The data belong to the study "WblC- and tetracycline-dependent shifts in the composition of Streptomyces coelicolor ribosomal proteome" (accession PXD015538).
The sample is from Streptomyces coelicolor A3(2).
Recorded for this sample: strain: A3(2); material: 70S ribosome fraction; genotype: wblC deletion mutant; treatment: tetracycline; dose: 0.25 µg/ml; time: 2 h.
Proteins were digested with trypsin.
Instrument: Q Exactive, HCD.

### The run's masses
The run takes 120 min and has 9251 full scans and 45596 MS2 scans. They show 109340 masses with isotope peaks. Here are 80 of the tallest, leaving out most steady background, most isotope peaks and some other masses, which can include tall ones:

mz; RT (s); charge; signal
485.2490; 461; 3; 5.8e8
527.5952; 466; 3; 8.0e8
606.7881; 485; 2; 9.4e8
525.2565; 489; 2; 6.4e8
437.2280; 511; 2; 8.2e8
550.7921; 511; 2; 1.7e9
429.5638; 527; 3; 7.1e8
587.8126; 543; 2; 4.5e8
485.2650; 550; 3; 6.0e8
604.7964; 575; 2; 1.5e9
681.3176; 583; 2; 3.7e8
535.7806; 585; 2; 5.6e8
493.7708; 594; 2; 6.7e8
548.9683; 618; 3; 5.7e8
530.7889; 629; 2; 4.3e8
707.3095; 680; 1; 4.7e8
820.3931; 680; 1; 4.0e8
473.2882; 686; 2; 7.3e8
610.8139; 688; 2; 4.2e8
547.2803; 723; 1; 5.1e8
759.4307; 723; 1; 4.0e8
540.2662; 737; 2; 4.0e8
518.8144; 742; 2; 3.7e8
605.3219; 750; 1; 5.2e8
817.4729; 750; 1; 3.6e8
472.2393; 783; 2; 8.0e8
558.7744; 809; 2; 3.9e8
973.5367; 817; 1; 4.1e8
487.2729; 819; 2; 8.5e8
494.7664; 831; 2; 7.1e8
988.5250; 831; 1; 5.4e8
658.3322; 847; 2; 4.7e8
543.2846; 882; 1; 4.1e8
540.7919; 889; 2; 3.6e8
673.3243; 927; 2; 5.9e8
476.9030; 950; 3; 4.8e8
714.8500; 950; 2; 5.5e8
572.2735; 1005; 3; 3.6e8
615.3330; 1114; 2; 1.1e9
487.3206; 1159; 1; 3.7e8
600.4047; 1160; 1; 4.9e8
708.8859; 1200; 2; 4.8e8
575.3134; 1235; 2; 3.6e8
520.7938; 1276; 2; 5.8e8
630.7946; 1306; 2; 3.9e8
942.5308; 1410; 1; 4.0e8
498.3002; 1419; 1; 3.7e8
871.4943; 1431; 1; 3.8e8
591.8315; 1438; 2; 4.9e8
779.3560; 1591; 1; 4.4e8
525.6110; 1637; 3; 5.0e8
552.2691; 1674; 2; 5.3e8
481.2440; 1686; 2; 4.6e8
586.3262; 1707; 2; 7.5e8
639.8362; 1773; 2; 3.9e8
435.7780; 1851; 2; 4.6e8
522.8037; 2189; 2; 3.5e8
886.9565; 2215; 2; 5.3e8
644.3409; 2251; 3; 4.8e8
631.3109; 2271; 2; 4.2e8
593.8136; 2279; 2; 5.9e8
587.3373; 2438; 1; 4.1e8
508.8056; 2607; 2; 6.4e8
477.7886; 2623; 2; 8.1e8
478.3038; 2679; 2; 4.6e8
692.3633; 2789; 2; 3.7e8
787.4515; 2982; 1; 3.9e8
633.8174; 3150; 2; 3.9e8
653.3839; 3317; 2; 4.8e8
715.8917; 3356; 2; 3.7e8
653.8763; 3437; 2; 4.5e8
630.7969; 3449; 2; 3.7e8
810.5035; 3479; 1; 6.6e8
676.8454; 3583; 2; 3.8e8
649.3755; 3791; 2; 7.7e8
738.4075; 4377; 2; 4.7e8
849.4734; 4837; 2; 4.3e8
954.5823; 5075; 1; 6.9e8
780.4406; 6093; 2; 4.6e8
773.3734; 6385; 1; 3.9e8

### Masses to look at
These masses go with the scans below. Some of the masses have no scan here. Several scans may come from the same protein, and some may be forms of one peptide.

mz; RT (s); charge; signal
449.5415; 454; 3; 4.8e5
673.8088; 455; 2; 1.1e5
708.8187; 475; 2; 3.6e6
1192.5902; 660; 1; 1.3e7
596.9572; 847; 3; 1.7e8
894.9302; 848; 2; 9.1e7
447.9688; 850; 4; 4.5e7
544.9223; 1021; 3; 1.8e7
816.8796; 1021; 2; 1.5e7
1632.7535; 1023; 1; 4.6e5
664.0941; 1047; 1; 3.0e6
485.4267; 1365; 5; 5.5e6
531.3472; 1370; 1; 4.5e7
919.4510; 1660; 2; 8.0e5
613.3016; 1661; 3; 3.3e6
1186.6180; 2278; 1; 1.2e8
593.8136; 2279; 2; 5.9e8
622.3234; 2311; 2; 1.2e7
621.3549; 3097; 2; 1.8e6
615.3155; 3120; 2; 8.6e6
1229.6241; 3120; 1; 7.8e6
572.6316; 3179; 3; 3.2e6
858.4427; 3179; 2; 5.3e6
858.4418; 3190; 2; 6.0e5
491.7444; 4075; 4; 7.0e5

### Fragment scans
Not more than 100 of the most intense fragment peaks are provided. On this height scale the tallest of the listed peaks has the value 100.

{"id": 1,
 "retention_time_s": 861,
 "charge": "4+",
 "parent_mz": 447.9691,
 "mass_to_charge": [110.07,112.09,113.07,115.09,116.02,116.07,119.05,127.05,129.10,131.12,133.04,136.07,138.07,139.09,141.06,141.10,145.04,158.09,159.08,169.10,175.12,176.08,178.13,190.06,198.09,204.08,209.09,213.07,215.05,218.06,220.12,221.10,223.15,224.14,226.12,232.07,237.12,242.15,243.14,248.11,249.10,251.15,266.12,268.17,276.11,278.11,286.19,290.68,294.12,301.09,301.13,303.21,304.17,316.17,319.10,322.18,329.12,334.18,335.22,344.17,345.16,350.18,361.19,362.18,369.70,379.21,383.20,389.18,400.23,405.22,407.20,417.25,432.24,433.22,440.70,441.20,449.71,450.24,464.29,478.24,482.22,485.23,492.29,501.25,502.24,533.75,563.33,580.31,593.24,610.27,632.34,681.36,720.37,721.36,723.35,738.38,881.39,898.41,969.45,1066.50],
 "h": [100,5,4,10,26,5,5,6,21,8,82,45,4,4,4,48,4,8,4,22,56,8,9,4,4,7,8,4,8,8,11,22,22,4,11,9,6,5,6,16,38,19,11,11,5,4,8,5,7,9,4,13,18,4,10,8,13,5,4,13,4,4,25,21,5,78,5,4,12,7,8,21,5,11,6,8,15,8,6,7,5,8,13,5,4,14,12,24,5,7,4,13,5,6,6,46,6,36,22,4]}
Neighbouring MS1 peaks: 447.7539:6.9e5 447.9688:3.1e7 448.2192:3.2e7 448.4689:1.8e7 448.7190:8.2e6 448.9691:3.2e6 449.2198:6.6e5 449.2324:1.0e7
Interpreted peaks: 175.12 y(1), 303.21 y(2), 417.25 y(3), 580.31 y(4), 681.36 y(5), 738.38 y(6), 369.70 y(6) 2+, 898.41 y(7), 449.71 y(7) 2+, 969.45 y(8), 485.23 y(8) 2+, 1066.50 y(9), 533.75 y(9) 2+, 242.15 b(2), 379.21 b(3), 492.29 b(4), 563.33 b(5), 723.35 b(6), 362.18 b(6) 2+, 158.09 y(1)-NH3, 286.19 y(2)-NH3, 400.23 y(3)-NH3, 720.37 y(6)-H2O, 721.36 y(6)-NH3, 881.39 y(7)-NH3, 440.70 y(7)-H2O 2+, 441.20 y(7)-NH3 2+, 224.14 b(2)-H2O, 361.19 b(3)-H2O, 464.29 a(4), 141.06 int. GT-H2O, 141.10 int. PA-CO, 159.08 int. GT, 169.10 int. PA, 190.06 int. C(+57.02)G-CO, 204.08 int. AC(+57.02)-CO, 218.06 int. C(+57.02)G, 223.15 int. HI-CO, 232.07 int. AC(+57.02), 243.14 int. NK, 251.15 int. HI, 266.12 int. QH, 278.11 int. YN, 301.09 int. C(+57.02)GT-H2O, 319.10 int. C(+57.02)GT, 322.18 int. HIA, 329.12 int. AC(+57.02)P, 345.16 int. IAC(+57.02), 450.24 int. QHIA, 482.22 int. HIAC(+57.02), 110.07 H immonium, 112.09 R-NH3 immonium, 133.04 C(cam) immonium, 136.07 Y immonium
Sequence: LQHIAC(+57.02)PAC(+57.02)GTYNKR
Confidence: 99%
Other candidates: n/a

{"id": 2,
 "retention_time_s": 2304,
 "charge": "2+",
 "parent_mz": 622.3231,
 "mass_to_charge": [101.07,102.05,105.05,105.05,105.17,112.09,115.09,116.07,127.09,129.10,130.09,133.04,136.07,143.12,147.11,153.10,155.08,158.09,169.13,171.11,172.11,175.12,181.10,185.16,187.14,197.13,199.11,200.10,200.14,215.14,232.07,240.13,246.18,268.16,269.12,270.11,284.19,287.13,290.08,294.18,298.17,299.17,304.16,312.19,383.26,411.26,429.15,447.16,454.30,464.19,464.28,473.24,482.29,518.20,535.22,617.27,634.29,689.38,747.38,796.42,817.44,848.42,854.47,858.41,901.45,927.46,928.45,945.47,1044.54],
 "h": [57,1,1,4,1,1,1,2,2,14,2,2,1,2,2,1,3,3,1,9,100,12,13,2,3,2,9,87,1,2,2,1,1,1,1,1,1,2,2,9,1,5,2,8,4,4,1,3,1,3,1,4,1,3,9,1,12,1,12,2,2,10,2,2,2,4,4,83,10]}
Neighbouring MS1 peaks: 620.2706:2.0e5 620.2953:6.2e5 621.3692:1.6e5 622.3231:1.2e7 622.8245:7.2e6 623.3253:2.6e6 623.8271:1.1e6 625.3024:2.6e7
Interpreted peaks: 175.12 y(1), 304.16 y(2), 464.19 y(3), 535.22 y(4), 634.29 y(5), 747.38 y(6), 848.42 y(7), 945.47 y(8), 473.24 y(8) 2+, 1044.54 y(9), 200.10 b(2), 299.17 b(3), 158.09 y(1)-NH3, 287.13 y(2)-NH3, 447.16 y(3)-NH3, 518.20 y(4)-NH3, 617.27 y(5)-NH3, 927.46 y(8)-H2O, 928.45 y(8)-NH3, 101.07 a(1), 172.11 a(2), 143.12 int. AV-CO, 169.13 int. VP-CO, 171.11 int. AV, 181.10 int. PT-H2O, 187.14 int. TL-CO, 197.13 int. VP, 199.11 int. PT, 215.14 int. TL, 232.07 int. AC(+57.02), 268.16 int. AVP, 284.19 int. LVA, 290.08 int. C(+57.02)E, 294.18 int. PTL-H2O, 298.17 int. VPT, 312.19 int. PTL, 411.26 int. VPTL, 482.29 int. PTLVA, 102.05 E immonium, 112.09 R-NH3 immonium, 133.04 C(cam) immonium
Sequence: (+57.02)-AAVPTLVAC(+57.02)ER
Confidence: 70%
Other candidates: n/a

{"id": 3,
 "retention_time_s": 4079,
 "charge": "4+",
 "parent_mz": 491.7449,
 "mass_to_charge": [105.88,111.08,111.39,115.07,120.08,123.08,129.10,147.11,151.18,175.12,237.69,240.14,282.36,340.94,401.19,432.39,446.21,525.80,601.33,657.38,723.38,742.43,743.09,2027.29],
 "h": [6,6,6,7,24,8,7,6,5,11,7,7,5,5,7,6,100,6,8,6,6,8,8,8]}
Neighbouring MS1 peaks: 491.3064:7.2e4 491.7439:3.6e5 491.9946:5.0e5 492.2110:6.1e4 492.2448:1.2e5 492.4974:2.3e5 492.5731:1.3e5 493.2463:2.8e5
Interpreted peaks: nothing assigned
Sequence: no confident match

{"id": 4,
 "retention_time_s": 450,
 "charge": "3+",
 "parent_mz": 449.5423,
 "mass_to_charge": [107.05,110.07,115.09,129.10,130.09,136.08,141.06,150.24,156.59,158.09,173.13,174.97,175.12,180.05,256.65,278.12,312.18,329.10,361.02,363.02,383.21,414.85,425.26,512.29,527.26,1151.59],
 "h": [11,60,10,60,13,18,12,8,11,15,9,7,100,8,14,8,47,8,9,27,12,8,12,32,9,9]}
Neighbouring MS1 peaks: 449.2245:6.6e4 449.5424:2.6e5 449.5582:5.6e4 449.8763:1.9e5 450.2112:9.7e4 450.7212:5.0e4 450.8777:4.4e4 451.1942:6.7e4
Interpreted peaks: 175.12 y(1), 312.18 y(2), 156.59 y(2) 2+, 425.26 y(3), 512.29 y(4), 256.65 y(4) 2+, 158.09 y(1)-NH3, 110.07 H immonium, 136.08 Y immonium
Sequence: NYRNDGDSIHR
Confidence: 90%
Other candidates: n/a

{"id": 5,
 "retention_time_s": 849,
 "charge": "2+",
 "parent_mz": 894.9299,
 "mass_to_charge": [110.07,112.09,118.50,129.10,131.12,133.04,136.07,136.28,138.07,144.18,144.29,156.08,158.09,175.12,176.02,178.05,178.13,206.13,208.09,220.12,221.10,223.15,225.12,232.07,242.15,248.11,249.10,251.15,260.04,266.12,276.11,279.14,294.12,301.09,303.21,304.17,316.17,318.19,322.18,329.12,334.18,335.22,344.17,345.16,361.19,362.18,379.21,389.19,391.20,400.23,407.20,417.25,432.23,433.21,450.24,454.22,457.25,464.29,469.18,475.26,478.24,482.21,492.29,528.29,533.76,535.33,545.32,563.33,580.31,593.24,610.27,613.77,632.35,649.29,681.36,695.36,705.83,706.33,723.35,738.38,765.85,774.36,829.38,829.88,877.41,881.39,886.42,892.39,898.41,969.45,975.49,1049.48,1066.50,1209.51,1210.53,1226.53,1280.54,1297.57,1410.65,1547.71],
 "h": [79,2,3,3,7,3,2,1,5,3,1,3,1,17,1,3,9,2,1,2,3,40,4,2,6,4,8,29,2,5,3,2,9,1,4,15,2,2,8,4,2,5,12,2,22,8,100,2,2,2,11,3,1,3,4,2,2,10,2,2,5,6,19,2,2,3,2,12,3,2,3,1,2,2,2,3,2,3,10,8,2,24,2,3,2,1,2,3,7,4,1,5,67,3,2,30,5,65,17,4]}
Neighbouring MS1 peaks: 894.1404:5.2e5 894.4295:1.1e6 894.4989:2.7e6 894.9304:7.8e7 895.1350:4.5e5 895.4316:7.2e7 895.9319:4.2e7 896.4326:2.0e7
Same neutral mass as scan 1, in a different charge state and at about the same time. Shared peaks include that scan's y(3), y(4), y(5), y(6), y(7), y(8), y(9) and y(9) 2+.
Interpreted peaks: 175.12 y(1), 303.21 y(2), 417.25 y(3), 580.31 y(4), 681.36 y(5), 738.38 y(6), 898.41 y(7), 969.45 y(8), 1066.50 y(9), 533.76 y(9) 2+, 1226.53 y(10), 613.77 y(10) 2+, 1297.57 y(11), 649.29 y(11) 2+, 1410.65 y(12), 705.83 y(12) 2+, 1547.71 y(13), 774.36 y(13) 2+, 242.15 b(2), 379.21 b(3), 492.29 b(4), 563.33 b(5), 723.35 b(6), 158.09 y(1)-NH3, 400.23 y(3)-NH3, 881.39 y(7)-NH3, 1049.48 y(9)-NH3, 1209.51 y(10)-NH3, 1280.54 y(11)-NH3, 765.85 y(13)-NH3 2+, 829.38 y(14)-H2O 2+, 829.88 y(14)-NH3 2+, 225.12 b(2)-NH3, 361.19 b(3)-H2O, 362.18 b(3)-NH3, 475.26 b(4)-NH3, 545.32 b(5)-H2O, 706.33 b(6)-NH3, 464.29 a(4), 535.33 a(5), 695.36 a(6), 886.42 prec-NH3 2+, 223.15 int. HI-CO, 232.07 int. AC(+57.02), 251.15 int. HI, 266.12 int. QH, 322.18 int. HIA, 329.12 int. AC(+57.02)P, 345.16 int. IAC(+57.02), 450.24 int. QHIA, 482.21 int. HIAC(+57.02), 110.07 H immonium, 112.09 R-NH3 immonium, 133.04 C(cam) immonium, 136.07 Y immonium
Sequence: LQHIAC(+57.02)PAC(+57.02)GTYNKR
Confidence: 99%
Other candidates: n/a

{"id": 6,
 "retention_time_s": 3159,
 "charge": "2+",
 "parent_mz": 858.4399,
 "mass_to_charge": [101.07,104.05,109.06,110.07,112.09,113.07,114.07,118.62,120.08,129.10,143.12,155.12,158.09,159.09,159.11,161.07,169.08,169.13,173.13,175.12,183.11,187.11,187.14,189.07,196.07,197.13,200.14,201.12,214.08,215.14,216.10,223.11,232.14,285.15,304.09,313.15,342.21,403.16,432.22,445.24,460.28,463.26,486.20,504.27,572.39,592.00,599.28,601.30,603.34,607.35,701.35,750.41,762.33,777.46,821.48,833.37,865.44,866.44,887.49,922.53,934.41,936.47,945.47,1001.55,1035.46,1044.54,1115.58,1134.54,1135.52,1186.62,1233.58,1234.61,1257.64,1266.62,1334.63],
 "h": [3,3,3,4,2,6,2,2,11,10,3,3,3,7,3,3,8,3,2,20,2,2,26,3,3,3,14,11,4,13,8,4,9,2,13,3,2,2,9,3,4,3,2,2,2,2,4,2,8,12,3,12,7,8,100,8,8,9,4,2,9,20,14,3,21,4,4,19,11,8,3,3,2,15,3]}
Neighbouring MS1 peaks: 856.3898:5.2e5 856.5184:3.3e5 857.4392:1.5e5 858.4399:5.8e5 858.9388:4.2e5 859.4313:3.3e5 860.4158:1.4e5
Interpreted peaks: 175.12 y(1), 945.47 y(8), 1044.54 y(9), 1115.58 y(10), 1186.62 y(11), 216.10 b(2), 601.30 b(5), 158.09 y(1)-NH3, 101.07 Q immonium, 112.09 R-NH3 immonium, 159.09 W immonium
Sequence: SQWKAAVPTLVAC(+57.02)ER
Confidence: 90%
Other candidates: n/a

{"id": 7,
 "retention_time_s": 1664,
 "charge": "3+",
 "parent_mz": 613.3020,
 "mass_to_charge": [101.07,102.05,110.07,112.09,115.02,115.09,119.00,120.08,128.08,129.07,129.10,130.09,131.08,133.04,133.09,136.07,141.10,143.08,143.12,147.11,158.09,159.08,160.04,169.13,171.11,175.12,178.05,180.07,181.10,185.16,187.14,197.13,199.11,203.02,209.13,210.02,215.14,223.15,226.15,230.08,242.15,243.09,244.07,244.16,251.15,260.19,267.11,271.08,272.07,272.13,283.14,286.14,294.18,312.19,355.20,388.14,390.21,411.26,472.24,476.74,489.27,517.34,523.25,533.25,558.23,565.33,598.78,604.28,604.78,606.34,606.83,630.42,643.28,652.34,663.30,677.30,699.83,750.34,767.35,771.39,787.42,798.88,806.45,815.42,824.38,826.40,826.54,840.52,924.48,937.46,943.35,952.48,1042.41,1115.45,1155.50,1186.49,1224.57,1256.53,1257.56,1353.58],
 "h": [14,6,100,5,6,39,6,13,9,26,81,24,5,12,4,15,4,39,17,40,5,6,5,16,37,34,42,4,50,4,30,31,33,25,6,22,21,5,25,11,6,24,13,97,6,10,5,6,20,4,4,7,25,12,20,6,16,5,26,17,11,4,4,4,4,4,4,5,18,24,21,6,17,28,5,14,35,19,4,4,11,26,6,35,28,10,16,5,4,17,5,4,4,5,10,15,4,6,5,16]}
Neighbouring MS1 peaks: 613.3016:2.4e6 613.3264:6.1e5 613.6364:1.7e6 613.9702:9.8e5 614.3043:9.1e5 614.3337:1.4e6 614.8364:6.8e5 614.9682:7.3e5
Interpreted peaks: 147.11 y(1), 244.16 y(2), 826.40 y(6), 1115.45 y(8), 558.23 y(8) 2+, 1186.49 y(9), 643.28 y(10) 2+, 699.83 y(11) 2+, 750.34 y(12) 2+, 798.88 y(13) 2+, 143.08 b(2), 242.15 b(3), 129.10 y(1)-H2O, 130.09 y(1)-NH3, 226.15 y(2)-H2O, 355.20 y(3)-H2O, 115.09 a(2), 294.18 int. PTL-H2O, 312.19 int. PTL, 411.26 int. VPTL, 102.05 E immonium, 110.07 H immonium, 112.09 R-NH3 immonium, 133.04 C(cam) immonium
Sequence: AAVPTLVAC(+57.02)ERC(+57.02)HEPK
Confidence: 99%
Other candidates: n/a

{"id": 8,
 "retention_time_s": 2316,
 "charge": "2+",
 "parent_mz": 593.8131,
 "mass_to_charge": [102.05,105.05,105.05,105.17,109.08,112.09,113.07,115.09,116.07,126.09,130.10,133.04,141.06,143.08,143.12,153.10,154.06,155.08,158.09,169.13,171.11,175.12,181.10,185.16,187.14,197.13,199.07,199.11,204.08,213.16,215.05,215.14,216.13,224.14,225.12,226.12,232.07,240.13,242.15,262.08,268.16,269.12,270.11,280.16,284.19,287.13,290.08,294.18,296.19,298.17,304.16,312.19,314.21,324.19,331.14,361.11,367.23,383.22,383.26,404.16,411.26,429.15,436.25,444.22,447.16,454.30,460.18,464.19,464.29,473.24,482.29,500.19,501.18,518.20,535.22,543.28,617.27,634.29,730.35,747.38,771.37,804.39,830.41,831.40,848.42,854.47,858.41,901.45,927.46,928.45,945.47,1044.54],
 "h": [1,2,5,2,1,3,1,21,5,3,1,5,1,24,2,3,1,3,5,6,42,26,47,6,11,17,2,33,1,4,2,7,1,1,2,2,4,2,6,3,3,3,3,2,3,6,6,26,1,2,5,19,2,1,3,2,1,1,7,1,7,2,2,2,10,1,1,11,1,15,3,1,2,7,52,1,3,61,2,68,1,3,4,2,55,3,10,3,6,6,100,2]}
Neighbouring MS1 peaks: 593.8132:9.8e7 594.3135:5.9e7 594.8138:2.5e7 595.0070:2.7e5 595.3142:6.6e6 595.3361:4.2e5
Against scan 6, the neutral mass is about 529.25 Da lighter. The peaks in common include scan 6's y(1), y(8) and y(9).
Interpreted peaks: 175.12 y(1), 304.16 y(2), 464.19 y(3), 535.22 y(4), 634.29 y(5), 747.38 y(6), 848.42 y(7), 945.47 y(8), 473.24 y(8) 2+, 1044.54 y(9), 143.08 b(2), 242.15 b(3), 158.09 y(1)-NH3, 287.13 y(2)-NH3, 447.16 y(3)-NH3, 518.20 y(4)-NH3, 617.27 y(5)-NH3, 730.35 y(6)-NH3, 830.41 y(7)-H2O, 831.40 y(7)-NH3, 927.46 y(8)-H2O, 928.45 y(8)-NH3, 224.14 b(3)-H2O, 115.09 a(2), 143.12 int. AV-CO, 169.13 int. VP-CO, 171.11 int. AV, 181.10 int. PT-H2O, 185.16 int. LV-CO, 187.14 int. TL-CO, 197.13 int. VP, 199.11 int. PT, 204.08 int. AC(+57.02)-CO, 213.16 int. LV, 215.14 int. TL, 232.07 int. AC(+57.02), 262.08 int. C(+57.02)E-CO, 268.16 int. AVP, 280.16 int. VPT-H2O, 284.19 int. LVA, 290.08 int. C(+57.02)E, 294.18 int. PTL-H2O, 296.19 int. TLV-H2O, 298.17 int. VPT, 312.19 int. PTL, 314.21 int. TLV, 331.14 int. VAC(+57.02), 361.11 int. AC(+57.02)E, 411.26 int. VPTL, 460.18 int. VAC(+57.02)E, 482.29 int. PTLVA, 102.05 E immonium, 112.09 R-NH3 immonium, 133.04 C(cam) immonium
Sequence: AAVPTLVAC(+57.02)ER
Confidence: 99%
Other candidates: n/a

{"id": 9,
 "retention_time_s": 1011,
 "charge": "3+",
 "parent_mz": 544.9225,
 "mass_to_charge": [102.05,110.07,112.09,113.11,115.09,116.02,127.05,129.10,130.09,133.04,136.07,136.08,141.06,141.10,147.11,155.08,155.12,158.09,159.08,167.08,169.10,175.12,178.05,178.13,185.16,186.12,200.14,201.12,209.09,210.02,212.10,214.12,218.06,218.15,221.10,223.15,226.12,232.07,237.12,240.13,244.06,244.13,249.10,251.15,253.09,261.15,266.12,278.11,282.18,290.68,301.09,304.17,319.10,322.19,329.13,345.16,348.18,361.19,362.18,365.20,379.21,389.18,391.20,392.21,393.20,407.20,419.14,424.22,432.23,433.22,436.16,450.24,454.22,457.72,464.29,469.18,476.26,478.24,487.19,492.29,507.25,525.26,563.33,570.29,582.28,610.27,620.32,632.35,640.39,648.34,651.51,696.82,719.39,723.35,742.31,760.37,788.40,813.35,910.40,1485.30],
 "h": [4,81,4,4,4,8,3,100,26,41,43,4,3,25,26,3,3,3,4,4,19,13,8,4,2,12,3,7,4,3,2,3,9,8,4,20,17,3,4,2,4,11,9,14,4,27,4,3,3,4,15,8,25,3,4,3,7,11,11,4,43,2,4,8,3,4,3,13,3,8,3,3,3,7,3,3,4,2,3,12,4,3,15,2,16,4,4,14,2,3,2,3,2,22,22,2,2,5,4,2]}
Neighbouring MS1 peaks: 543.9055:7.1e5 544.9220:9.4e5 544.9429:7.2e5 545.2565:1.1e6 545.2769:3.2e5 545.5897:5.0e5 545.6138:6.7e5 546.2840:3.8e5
Relative to scan 5, the neutral mass is about 156.10 Da lighter. Recurring here: that scan's b(3), b(4), b(5) and b(6). Shifted by that mass: scan 5's y(2) to 147.11 (y(1) here), y(3) to 261.15 (y(2) here), y(4) to 424.22 (y(3) here), y(5) to 525.26 (y(4) here), y(6) to 582.28 (y(5) here).
Interpreted peaks: 147.11 y(1), 261.15 y(2), 424.22 y(3), 525.26 y(4), 582.28 y(5), 742.31 y(6), 813.35 y(7), 910.40 y(8), 379.21 b(3), 492.29 b(4), 563.33 b(5), 723.35 b(6), 362.18 b(6) 2+, 129.10 y(1)-H2O, 130.09 y(1)-NH3, 244.13 y(2)-NH3, 507.25 y(4)-H2O, 361.19 b(3)-H2O, 464.29 a(4), 141.06 int. GT-H2O, 141.10 int. PA-CO, 159.08 int. GT, 169.10 int. PA, 218.06 int. C(+57.02)G, 223.15 int. HI-CO, 232.07 int. AC(+57.02), 251.15 int. HI, 266.12 int. QH, 278.11 int. YN, 301.09 int. C(+57.02)GT-H2O, 319.10 int. C(+57.02)GT, 322.19 int. HIA, 329.13 int. AC(+57.02)P, 345.16 int. IAC(+57.02), 450.24 int. QHIA, 110.07 H immonium, 133.04 C(cam) immonium, 136.07 Y immonium
Sequence: LQHIAC(+57.02)PAC(+57.02)GTYNK
Confidence: 99%
Other candidates: n/a

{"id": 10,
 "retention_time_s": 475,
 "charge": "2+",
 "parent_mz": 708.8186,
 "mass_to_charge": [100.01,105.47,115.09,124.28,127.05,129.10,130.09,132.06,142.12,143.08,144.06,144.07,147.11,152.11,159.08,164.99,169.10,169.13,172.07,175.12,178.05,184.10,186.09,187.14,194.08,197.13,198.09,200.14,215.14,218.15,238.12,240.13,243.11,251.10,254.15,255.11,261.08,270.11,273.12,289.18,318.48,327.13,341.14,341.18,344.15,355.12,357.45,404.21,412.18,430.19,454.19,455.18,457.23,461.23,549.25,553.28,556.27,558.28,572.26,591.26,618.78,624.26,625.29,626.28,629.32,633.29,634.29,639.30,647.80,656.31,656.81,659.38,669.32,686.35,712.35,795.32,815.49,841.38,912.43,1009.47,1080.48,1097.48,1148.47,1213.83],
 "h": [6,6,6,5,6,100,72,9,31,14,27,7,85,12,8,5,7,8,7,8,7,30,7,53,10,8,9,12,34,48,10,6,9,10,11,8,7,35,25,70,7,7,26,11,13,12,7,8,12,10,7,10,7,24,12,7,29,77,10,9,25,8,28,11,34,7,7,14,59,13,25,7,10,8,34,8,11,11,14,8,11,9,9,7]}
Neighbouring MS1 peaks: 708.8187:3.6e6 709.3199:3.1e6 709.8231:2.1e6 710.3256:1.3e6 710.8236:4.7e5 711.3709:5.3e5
Interpreted peaks: nothing assigned
Sequence: none found

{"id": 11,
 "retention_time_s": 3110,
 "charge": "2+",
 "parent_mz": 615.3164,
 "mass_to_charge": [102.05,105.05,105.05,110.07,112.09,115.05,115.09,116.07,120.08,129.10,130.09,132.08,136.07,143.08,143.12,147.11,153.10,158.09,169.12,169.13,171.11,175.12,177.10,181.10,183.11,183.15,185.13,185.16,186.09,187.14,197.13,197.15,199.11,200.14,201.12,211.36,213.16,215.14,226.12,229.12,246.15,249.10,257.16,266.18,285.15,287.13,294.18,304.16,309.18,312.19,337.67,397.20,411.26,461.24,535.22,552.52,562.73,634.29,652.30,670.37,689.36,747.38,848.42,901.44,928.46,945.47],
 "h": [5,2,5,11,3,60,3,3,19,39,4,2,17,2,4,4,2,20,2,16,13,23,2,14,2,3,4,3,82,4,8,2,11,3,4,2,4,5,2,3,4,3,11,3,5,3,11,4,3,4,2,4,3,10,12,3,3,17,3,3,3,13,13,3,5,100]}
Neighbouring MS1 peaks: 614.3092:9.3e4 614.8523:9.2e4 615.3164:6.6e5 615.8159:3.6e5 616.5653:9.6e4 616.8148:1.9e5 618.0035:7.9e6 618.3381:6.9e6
Against scan 8, this peptide measures about 43.01 Da heavier. Shared peaks include that scan's y(1), y(2), y(4), y(5), y(6), y(7) and y(8). Shifted by that mass: that scan's b(2) to 186.09, b(3) to 285.15.
Interpreted peaks: 175.12 y(1), 304.16 y(2), 535.22 y(4), 634.29 y(5), 747.38 y(6), 848.42 y(7), 945.47 y(8), 115.05 b(1), 186.09 b(2), 285.15 b(3), 287.13 y(2)-NH3, 158.09 a(2), 257.16 a(3), 143.12 int. AV-CO, 169.13 int. VP-CO, 171.11 int. AV, 181.10 int. PT-H2O, 185.16 int. LV-CO, 187.14 int. TL-CO, 197.13 int. VP, 199.11 int. PT, 213.16 int. LV, 215.14 int. TL, 294.18 int. PTL-H2O, 312.19 int. PTL, 411.26 int. VPTL, 102.05 E immonium, 112.09 R-NH3 immonium
Sequence: (+43.01)-AAVPTLVAC(+57.02)ER
Confidence: 85%
Other candidates: n/a

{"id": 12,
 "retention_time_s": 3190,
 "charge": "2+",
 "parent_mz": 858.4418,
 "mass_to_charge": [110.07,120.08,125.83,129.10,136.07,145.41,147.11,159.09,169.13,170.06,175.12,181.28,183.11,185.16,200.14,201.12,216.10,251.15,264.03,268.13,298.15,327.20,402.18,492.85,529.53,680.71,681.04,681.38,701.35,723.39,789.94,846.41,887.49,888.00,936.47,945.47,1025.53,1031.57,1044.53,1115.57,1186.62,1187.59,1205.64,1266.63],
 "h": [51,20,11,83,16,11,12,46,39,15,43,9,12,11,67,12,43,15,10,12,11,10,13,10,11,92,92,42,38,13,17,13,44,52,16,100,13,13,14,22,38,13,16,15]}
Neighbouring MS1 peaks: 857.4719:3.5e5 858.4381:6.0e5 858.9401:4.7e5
Same precursor as scan 6. Recurring here: that scan's b(2), y(1), y(8), y(9), y(10) and y(11).
Interpreted peaks: 175.12 y(1), 945.47 y(8), 1044.53 y(9), 1115.57 y(10), 1186.62 y(11), 216.10 b(2), 402.18 b(3), 159.09 W immonium
Sequence: SQWKAAVPTLVAC(+57.02)ER
Confidence: 99%
Other candidates: n/a

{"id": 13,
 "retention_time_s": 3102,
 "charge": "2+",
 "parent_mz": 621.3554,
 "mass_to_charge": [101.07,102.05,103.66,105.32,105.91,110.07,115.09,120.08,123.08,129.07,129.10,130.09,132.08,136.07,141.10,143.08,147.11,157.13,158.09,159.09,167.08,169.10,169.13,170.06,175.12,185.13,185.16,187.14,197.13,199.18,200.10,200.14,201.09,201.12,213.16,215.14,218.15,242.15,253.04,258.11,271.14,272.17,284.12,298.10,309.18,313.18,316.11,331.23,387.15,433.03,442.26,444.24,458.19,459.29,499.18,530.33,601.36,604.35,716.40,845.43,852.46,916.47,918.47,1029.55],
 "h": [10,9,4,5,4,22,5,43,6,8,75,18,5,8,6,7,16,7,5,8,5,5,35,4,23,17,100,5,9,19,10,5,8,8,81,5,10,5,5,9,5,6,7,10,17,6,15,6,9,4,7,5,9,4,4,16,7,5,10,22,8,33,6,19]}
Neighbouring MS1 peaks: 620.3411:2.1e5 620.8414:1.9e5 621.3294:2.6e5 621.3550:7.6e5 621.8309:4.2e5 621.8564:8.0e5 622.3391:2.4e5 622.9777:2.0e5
Interpreted peaks: 147.11 y(1), 218.15 y(2), 331.23 y(3), 459.29 y(4), 530.33 y(5), 601.36 y(6), 716.40 y(7), 845.43 y(8), 916.47 y(9), 1029.55 y(10), 213.16 b(2), 129.10 y(1)-H2O, 130.09 y(1)-NH3, 200.14 y(2)-H2O, 201.12 y(2)-NH3, 442.26 y(4)-NH3, 185.16 a(2), 115.09 int. AA-CO, 143.08 int. AA, 157.13 int. IA-CO, 185.13 int. IA, 200.10 int. AQ, 201.09 int. AE, 242.15 int. QL, 258.11 int. DAA, 271.14 int. AAQ, 298.10 int. AED-H2O, 313.18 int. AQL, 316.11 int. AED, 387.15 int. AEDA, 101.07 Q immonium, 102.05 E immonium
Sequence: VLIAEDAAQLAK
Confidence: 99%
Other candidates: n/a

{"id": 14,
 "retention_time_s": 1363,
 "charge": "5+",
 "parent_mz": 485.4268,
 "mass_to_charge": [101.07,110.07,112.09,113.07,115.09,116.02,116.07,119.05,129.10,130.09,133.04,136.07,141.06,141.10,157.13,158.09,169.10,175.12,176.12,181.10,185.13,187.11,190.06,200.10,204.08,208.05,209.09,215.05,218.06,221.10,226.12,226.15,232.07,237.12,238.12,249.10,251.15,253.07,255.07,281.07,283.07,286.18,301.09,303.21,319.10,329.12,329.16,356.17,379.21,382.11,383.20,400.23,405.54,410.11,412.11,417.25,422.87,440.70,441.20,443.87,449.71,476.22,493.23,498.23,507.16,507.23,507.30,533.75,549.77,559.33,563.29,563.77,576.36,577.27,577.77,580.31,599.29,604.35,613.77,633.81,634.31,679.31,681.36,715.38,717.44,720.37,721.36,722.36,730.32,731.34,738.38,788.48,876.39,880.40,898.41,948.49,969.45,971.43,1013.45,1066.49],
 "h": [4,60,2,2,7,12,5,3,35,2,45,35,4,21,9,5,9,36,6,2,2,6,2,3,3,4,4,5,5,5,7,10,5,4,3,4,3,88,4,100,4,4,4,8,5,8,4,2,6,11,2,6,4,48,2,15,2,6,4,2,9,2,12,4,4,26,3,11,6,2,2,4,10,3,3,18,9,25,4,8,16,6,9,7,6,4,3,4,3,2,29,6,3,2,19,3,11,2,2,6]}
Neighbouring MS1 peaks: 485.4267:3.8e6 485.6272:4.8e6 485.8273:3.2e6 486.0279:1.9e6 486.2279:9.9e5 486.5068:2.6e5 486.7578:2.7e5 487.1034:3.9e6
Against scan 1, this peptide measures about 634.25 Da heavier. Shared peaks include that scan's y(3), y(4), y(5), y(6), y(7), y(7) 2+, y(8) and y(9) 2+. Moved by the same mass, divided by the ion's charge: that scan's b(2) to 876.39 (b(7) here), b(3) to 1013.45 (b(8) here), b(6) 2+ to 679.31 (b(11) 2+ here).
Interpreted peaks: 175.12 y(1), 303.21 y(2), 417.25 y(3), 580.31 y(4), 681.36 y(5), 738.38 y(6), 898.41 y(7), 449.71 y(7) 2+, 969.45 y(8), 533.75 y(9) 2+, 356.17 y(9) 3+, 613.77 y(10) 2+, 281.07 b(2), 410.11 b(3), 507.16 b(4), 876.39 b(7), 1013.45 b(8), 507.23 b(8) 2+, 563.77 b(9) 2+, 599.29 b(10) 2+, 679.31 b(11) 2+, 158.09 y(1)-NH3, 286.18 y(2)-NH3, 400.23 y(3)-NH3, 563.29 y(4)-NH3, 720.37 y(6)-H2O, 721.36 y(6)-NH3, 880.40 y(7)-H2O, 440.70 y(7)-H2O 2+, 441.20 y(7)-NH3 2+, 476.22 y(8)-H2O 2+, 730.32 b(6)-H2O, 498.23 b(8)-H2O 2+, 116.02 a(1), 253.07 a(2), 382.11 a(3), 141.10 int. PA-CO, 157.13 int. IA-CO, 169.10 int. PA, 185.13 int. IA, 190.06 int. C(+57.02)G-CO, 204.08 int. AC(+57.02)-CO, 218.06 int. C(+57.02)G, 226.15 int. PK, 232.07 int. AC(+57.02), 251.15 int. HI, 301.09 int. C(+57.02)GT-H2O, 319.10 int. C(+57.02)GT, 329.12 int. AC(+57.02)P, 379.21 int. LQH, 507.30 int. KLQH, 604.35 int. PKLQH, 101.07 Q immonium, 110.07 H immonium, 112.09 R-NH3 immonium, 133.04 C(cam) immonium, 136.07 Y immonium
Sequence: C(+39.99)HEPKLQHIAC(+57.02)PAC(+57.02)GTYNKR
Confidence: 75%
Other candidates: n/a

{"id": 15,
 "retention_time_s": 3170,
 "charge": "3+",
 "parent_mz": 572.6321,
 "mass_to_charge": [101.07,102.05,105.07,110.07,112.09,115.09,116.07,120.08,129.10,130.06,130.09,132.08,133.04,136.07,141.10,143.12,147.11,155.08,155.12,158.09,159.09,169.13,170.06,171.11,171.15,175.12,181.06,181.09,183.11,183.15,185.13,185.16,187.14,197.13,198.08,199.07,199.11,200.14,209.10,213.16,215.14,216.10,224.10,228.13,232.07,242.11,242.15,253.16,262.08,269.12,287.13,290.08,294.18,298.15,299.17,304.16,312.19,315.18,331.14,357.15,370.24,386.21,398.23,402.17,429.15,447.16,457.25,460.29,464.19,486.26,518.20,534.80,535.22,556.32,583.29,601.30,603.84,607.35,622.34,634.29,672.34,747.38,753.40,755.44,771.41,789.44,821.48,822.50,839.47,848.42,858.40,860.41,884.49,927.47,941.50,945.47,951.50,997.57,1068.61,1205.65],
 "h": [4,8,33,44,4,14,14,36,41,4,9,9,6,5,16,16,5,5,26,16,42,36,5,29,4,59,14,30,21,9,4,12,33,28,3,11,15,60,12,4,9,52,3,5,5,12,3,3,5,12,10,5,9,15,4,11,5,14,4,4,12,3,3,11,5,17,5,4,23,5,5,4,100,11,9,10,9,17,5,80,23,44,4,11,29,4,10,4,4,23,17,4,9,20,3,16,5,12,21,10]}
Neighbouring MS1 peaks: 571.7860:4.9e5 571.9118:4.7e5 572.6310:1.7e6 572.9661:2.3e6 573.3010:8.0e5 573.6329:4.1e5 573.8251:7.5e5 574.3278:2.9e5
Same neutral mass as scan 12, in a different charge state and at about the same time. The peaks in common include scan 12's b(2), b(3), y(1) and y(8).
Interpreted peaks: 175.12 y(1), 304.16 y(2), 464.19 y(3), 535.22 y(4), 634.29 y(5), 747.38 y(6), 848.42 y(7), 945.47 y(8), 216.10 b(2), 402.17 b(3), 601.30 b(5), 672.34 b(6), 771.41 b(7), 386.21 b(7) 2+, 158.09 y(1)-NH3, 287.13 y(2)-NH3, 447.16 y(3)-NH3, 518.20 y(4)-NH3, 927.47 y(8)-H2O, 198.08 b(2)-H2O, 199.07 b(2)-NH3, 583.29 b(5)-H2O, 753.40 b(7)-H2O, 951.50 b(9)-H2O, 143.12 int. AV-CO, 169.13 int. VP-CO, 171.11 int. AV, 181.09 int. PT-H2O, 185.16 int. LV-CO, 187.14 int. TL-CO, 197.13 int. VP, 199.11 int. PT, 200.14 int. KA, 213.16 int. LV, 215.14 int. TL, 232.07 int. AC(+57.02), 242.15 int. AAV, 262.08 int. C(+57.02)E-CO, 290.08 int. C(+57.02)E, 294.18 int. PTL-H2O, 312.19 int. PTL, 315.18 int. WK, 331.14 int. VAC(+57.02), 370.24 int. KAAV, 457.25 int. WKAA, 101.07 Q immonium, 102.05 E immonium, 112.09 R-NH3 immonium, 133.04 C(cam) immonium, 159.09 W immonium
Sequence: SQWKAAVPTLVAC(+57.02)ER
Confidence: 99%
Other candidates: n/a

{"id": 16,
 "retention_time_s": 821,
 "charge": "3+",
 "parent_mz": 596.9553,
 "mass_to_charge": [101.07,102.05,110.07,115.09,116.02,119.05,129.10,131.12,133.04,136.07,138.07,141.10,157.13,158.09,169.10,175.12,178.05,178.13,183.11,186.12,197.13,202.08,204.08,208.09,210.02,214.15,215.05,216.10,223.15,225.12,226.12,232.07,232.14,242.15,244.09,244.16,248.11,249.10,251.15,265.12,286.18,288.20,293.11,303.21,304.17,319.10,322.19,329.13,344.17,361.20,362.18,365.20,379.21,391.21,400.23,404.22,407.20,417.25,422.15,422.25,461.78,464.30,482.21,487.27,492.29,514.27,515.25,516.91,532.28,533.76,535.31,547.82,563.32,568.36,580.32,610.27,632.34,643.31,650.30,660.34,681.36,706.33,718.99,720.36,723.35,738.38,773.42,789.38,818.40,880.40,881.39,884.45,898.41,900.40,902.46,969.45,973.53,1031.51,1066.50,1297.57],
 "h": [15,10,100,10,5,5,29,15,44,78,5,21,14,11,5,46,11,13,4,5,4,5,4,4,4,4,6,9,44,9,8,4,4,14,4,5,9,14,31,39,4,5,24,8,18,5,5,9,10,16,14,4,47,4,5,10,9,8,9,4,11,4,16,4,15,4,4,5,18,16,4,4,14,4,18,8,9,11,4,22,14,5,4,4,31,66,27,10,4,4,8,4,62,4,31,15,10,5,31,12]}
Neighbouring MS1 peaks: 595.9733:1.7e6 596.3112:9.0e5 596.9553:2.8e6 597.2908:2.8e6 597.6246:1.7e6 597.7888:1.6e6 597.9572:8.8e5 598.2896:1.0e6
The same neutral mass as scan 5, in a different charge state and at about the same time. Shared peaks include scan 5's y(4), y(5), y(6), y(7), y(8), y(9), y(9) 2+ and y(11).
Interpreted peaks: 175.12 y(1), 303.21 y(2), 417.25 y(3), 580.32 y(4), 681.36 y(5), 738.38 y(6), 898.41 y(7), 969.45 y(8), 1066.50 y(9), 533.76 y(9) 2+, 1297.57 y(11), 242.15 b(2), 379.21 b(3), 492.29 b(4), 563.32 b(5), 723.35 b(6), 362.18 b(6) 2+, 158.09 y(1)-NH3, 286.18 y(2)-NH3, 400.23 y(3)-NH3, 880.40 y(7)-H2O, 881.39 y(7)-NH3, 225.12 b(2)-NH3, 361.20 b(3)-H2O, 706.33 b(6)-NH3, 214.15 a(2), 464.30 a(4), 141.10 int. PA-CO, 169.10 int. PA, 204.08 int. AC(+57.02)-CO, 223.15 int. HI-CO, 232.07 int. AC(+57.02), 251.15 int. HI, 265.12 int. TY, 319.10 int. C(+57.02)GT, 322.19 int. HIA, 329.13 int. AC(+57.02)P, 482.21 int. HIAC(+57.02), 101.07 Q immonium, 110.07 H immonium, 133.04 C(cam) immonium, 136.07 Y immonium
Sequence: LQHIAC(+57.02)PAC(+57.02)GTYNKR
Confidence: 99%
Other candidates: n/a

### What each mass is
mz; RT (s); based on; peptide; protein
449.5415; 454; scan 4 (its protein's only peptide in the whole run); NYRNDGDSIHR; succinate dehydrogenase (Q9RCY7) (rests on one peptide)
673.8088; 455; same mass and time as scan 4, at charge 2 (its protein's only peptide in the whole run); NYRNDGDSIHR; succinate dehydrogenase (Q9RCY7) (rests on one peptide)
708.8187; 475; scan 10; unknown; -
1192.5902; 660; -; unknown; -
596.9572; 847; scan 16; LQHIAC(+57.02)PAC(+57.02)GTYNKR; rpmF1
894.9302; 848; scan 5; LQHIAC(+57.02)PAC(+57.02)GTYNKR; rpmF1
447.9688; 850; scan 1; LQHIAC(+57.02)PAC(+57.02)GTYNKR; rpmF1
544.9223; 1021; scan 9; LQHIAC(+57.02)PAC(+57.02)GTYNK; rpmF1
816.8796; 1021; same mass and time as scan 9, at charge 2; LQHIAC(+57.02)PAC(+57.02)GTYNK; rpmF1
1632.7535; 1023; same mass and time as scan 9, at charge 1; LQHIAC(+57.02)PAC(+57.02)GTYNK; rpmF1
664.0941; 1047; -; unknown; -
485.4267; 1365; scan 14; C(+39.99)HEPKLQHIAC(+57.02)PAC(+57.02)GTYNKR (uncertain); rpmF1, if the peptide is right
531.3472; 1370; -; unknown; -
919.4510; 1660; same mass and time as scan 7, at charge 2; AAVPTLVAC(+57.02)ERC(+57.02)HEPK; rpmF1
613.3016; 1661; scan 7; AAVPTLVAC(+57.02)ERC(+57.02)HEPK; rpmF1
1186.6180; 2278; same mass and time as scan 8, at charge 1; AAVPTLVAC(+57.02)ER; rpmF1
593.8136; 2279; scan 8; AAVPTLVAC(+57.02)ER; rpmF1
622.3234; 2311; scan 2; (+57.02)-AAVPTLVAC(+57.02)ER (uncertain); rpmF1, if the peptide is right
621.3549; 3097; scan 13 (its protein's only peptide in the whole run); VLIAEDAAQLAK; Long-chain fatty-acid CoA ligase (Q9RDD0) (rests on one peptide)
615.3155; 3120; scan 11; (+43.01)-AAVPTLVAC(+57.02)ER; rpmF1
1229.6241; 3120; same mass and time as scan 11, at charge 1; (+43.01)-AAVPTLVAC(+57.02)ER; rpmF1
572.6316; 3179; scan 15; SQWKAAVPTLVAC(+57.02)ER; rpmF1
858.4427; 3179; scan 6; SQWKAAVPTLVAC(+57.02)ER; rpmF1
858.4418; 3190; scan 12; SQWKAAVPTLVAC(+57.02)ER; rpmF1
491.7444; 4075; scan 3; unknown; -

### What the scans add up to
- Scans 1, 5, 6, 7, 8, 9, 11, 12, 15 and 16: 5 peptides of Large ribosomal subunit protein bL32A (rpmF1, Q9ZBQ8). These scans cover residues 18-52 of its 57 residues. Scans 2 and 14 may belong here too.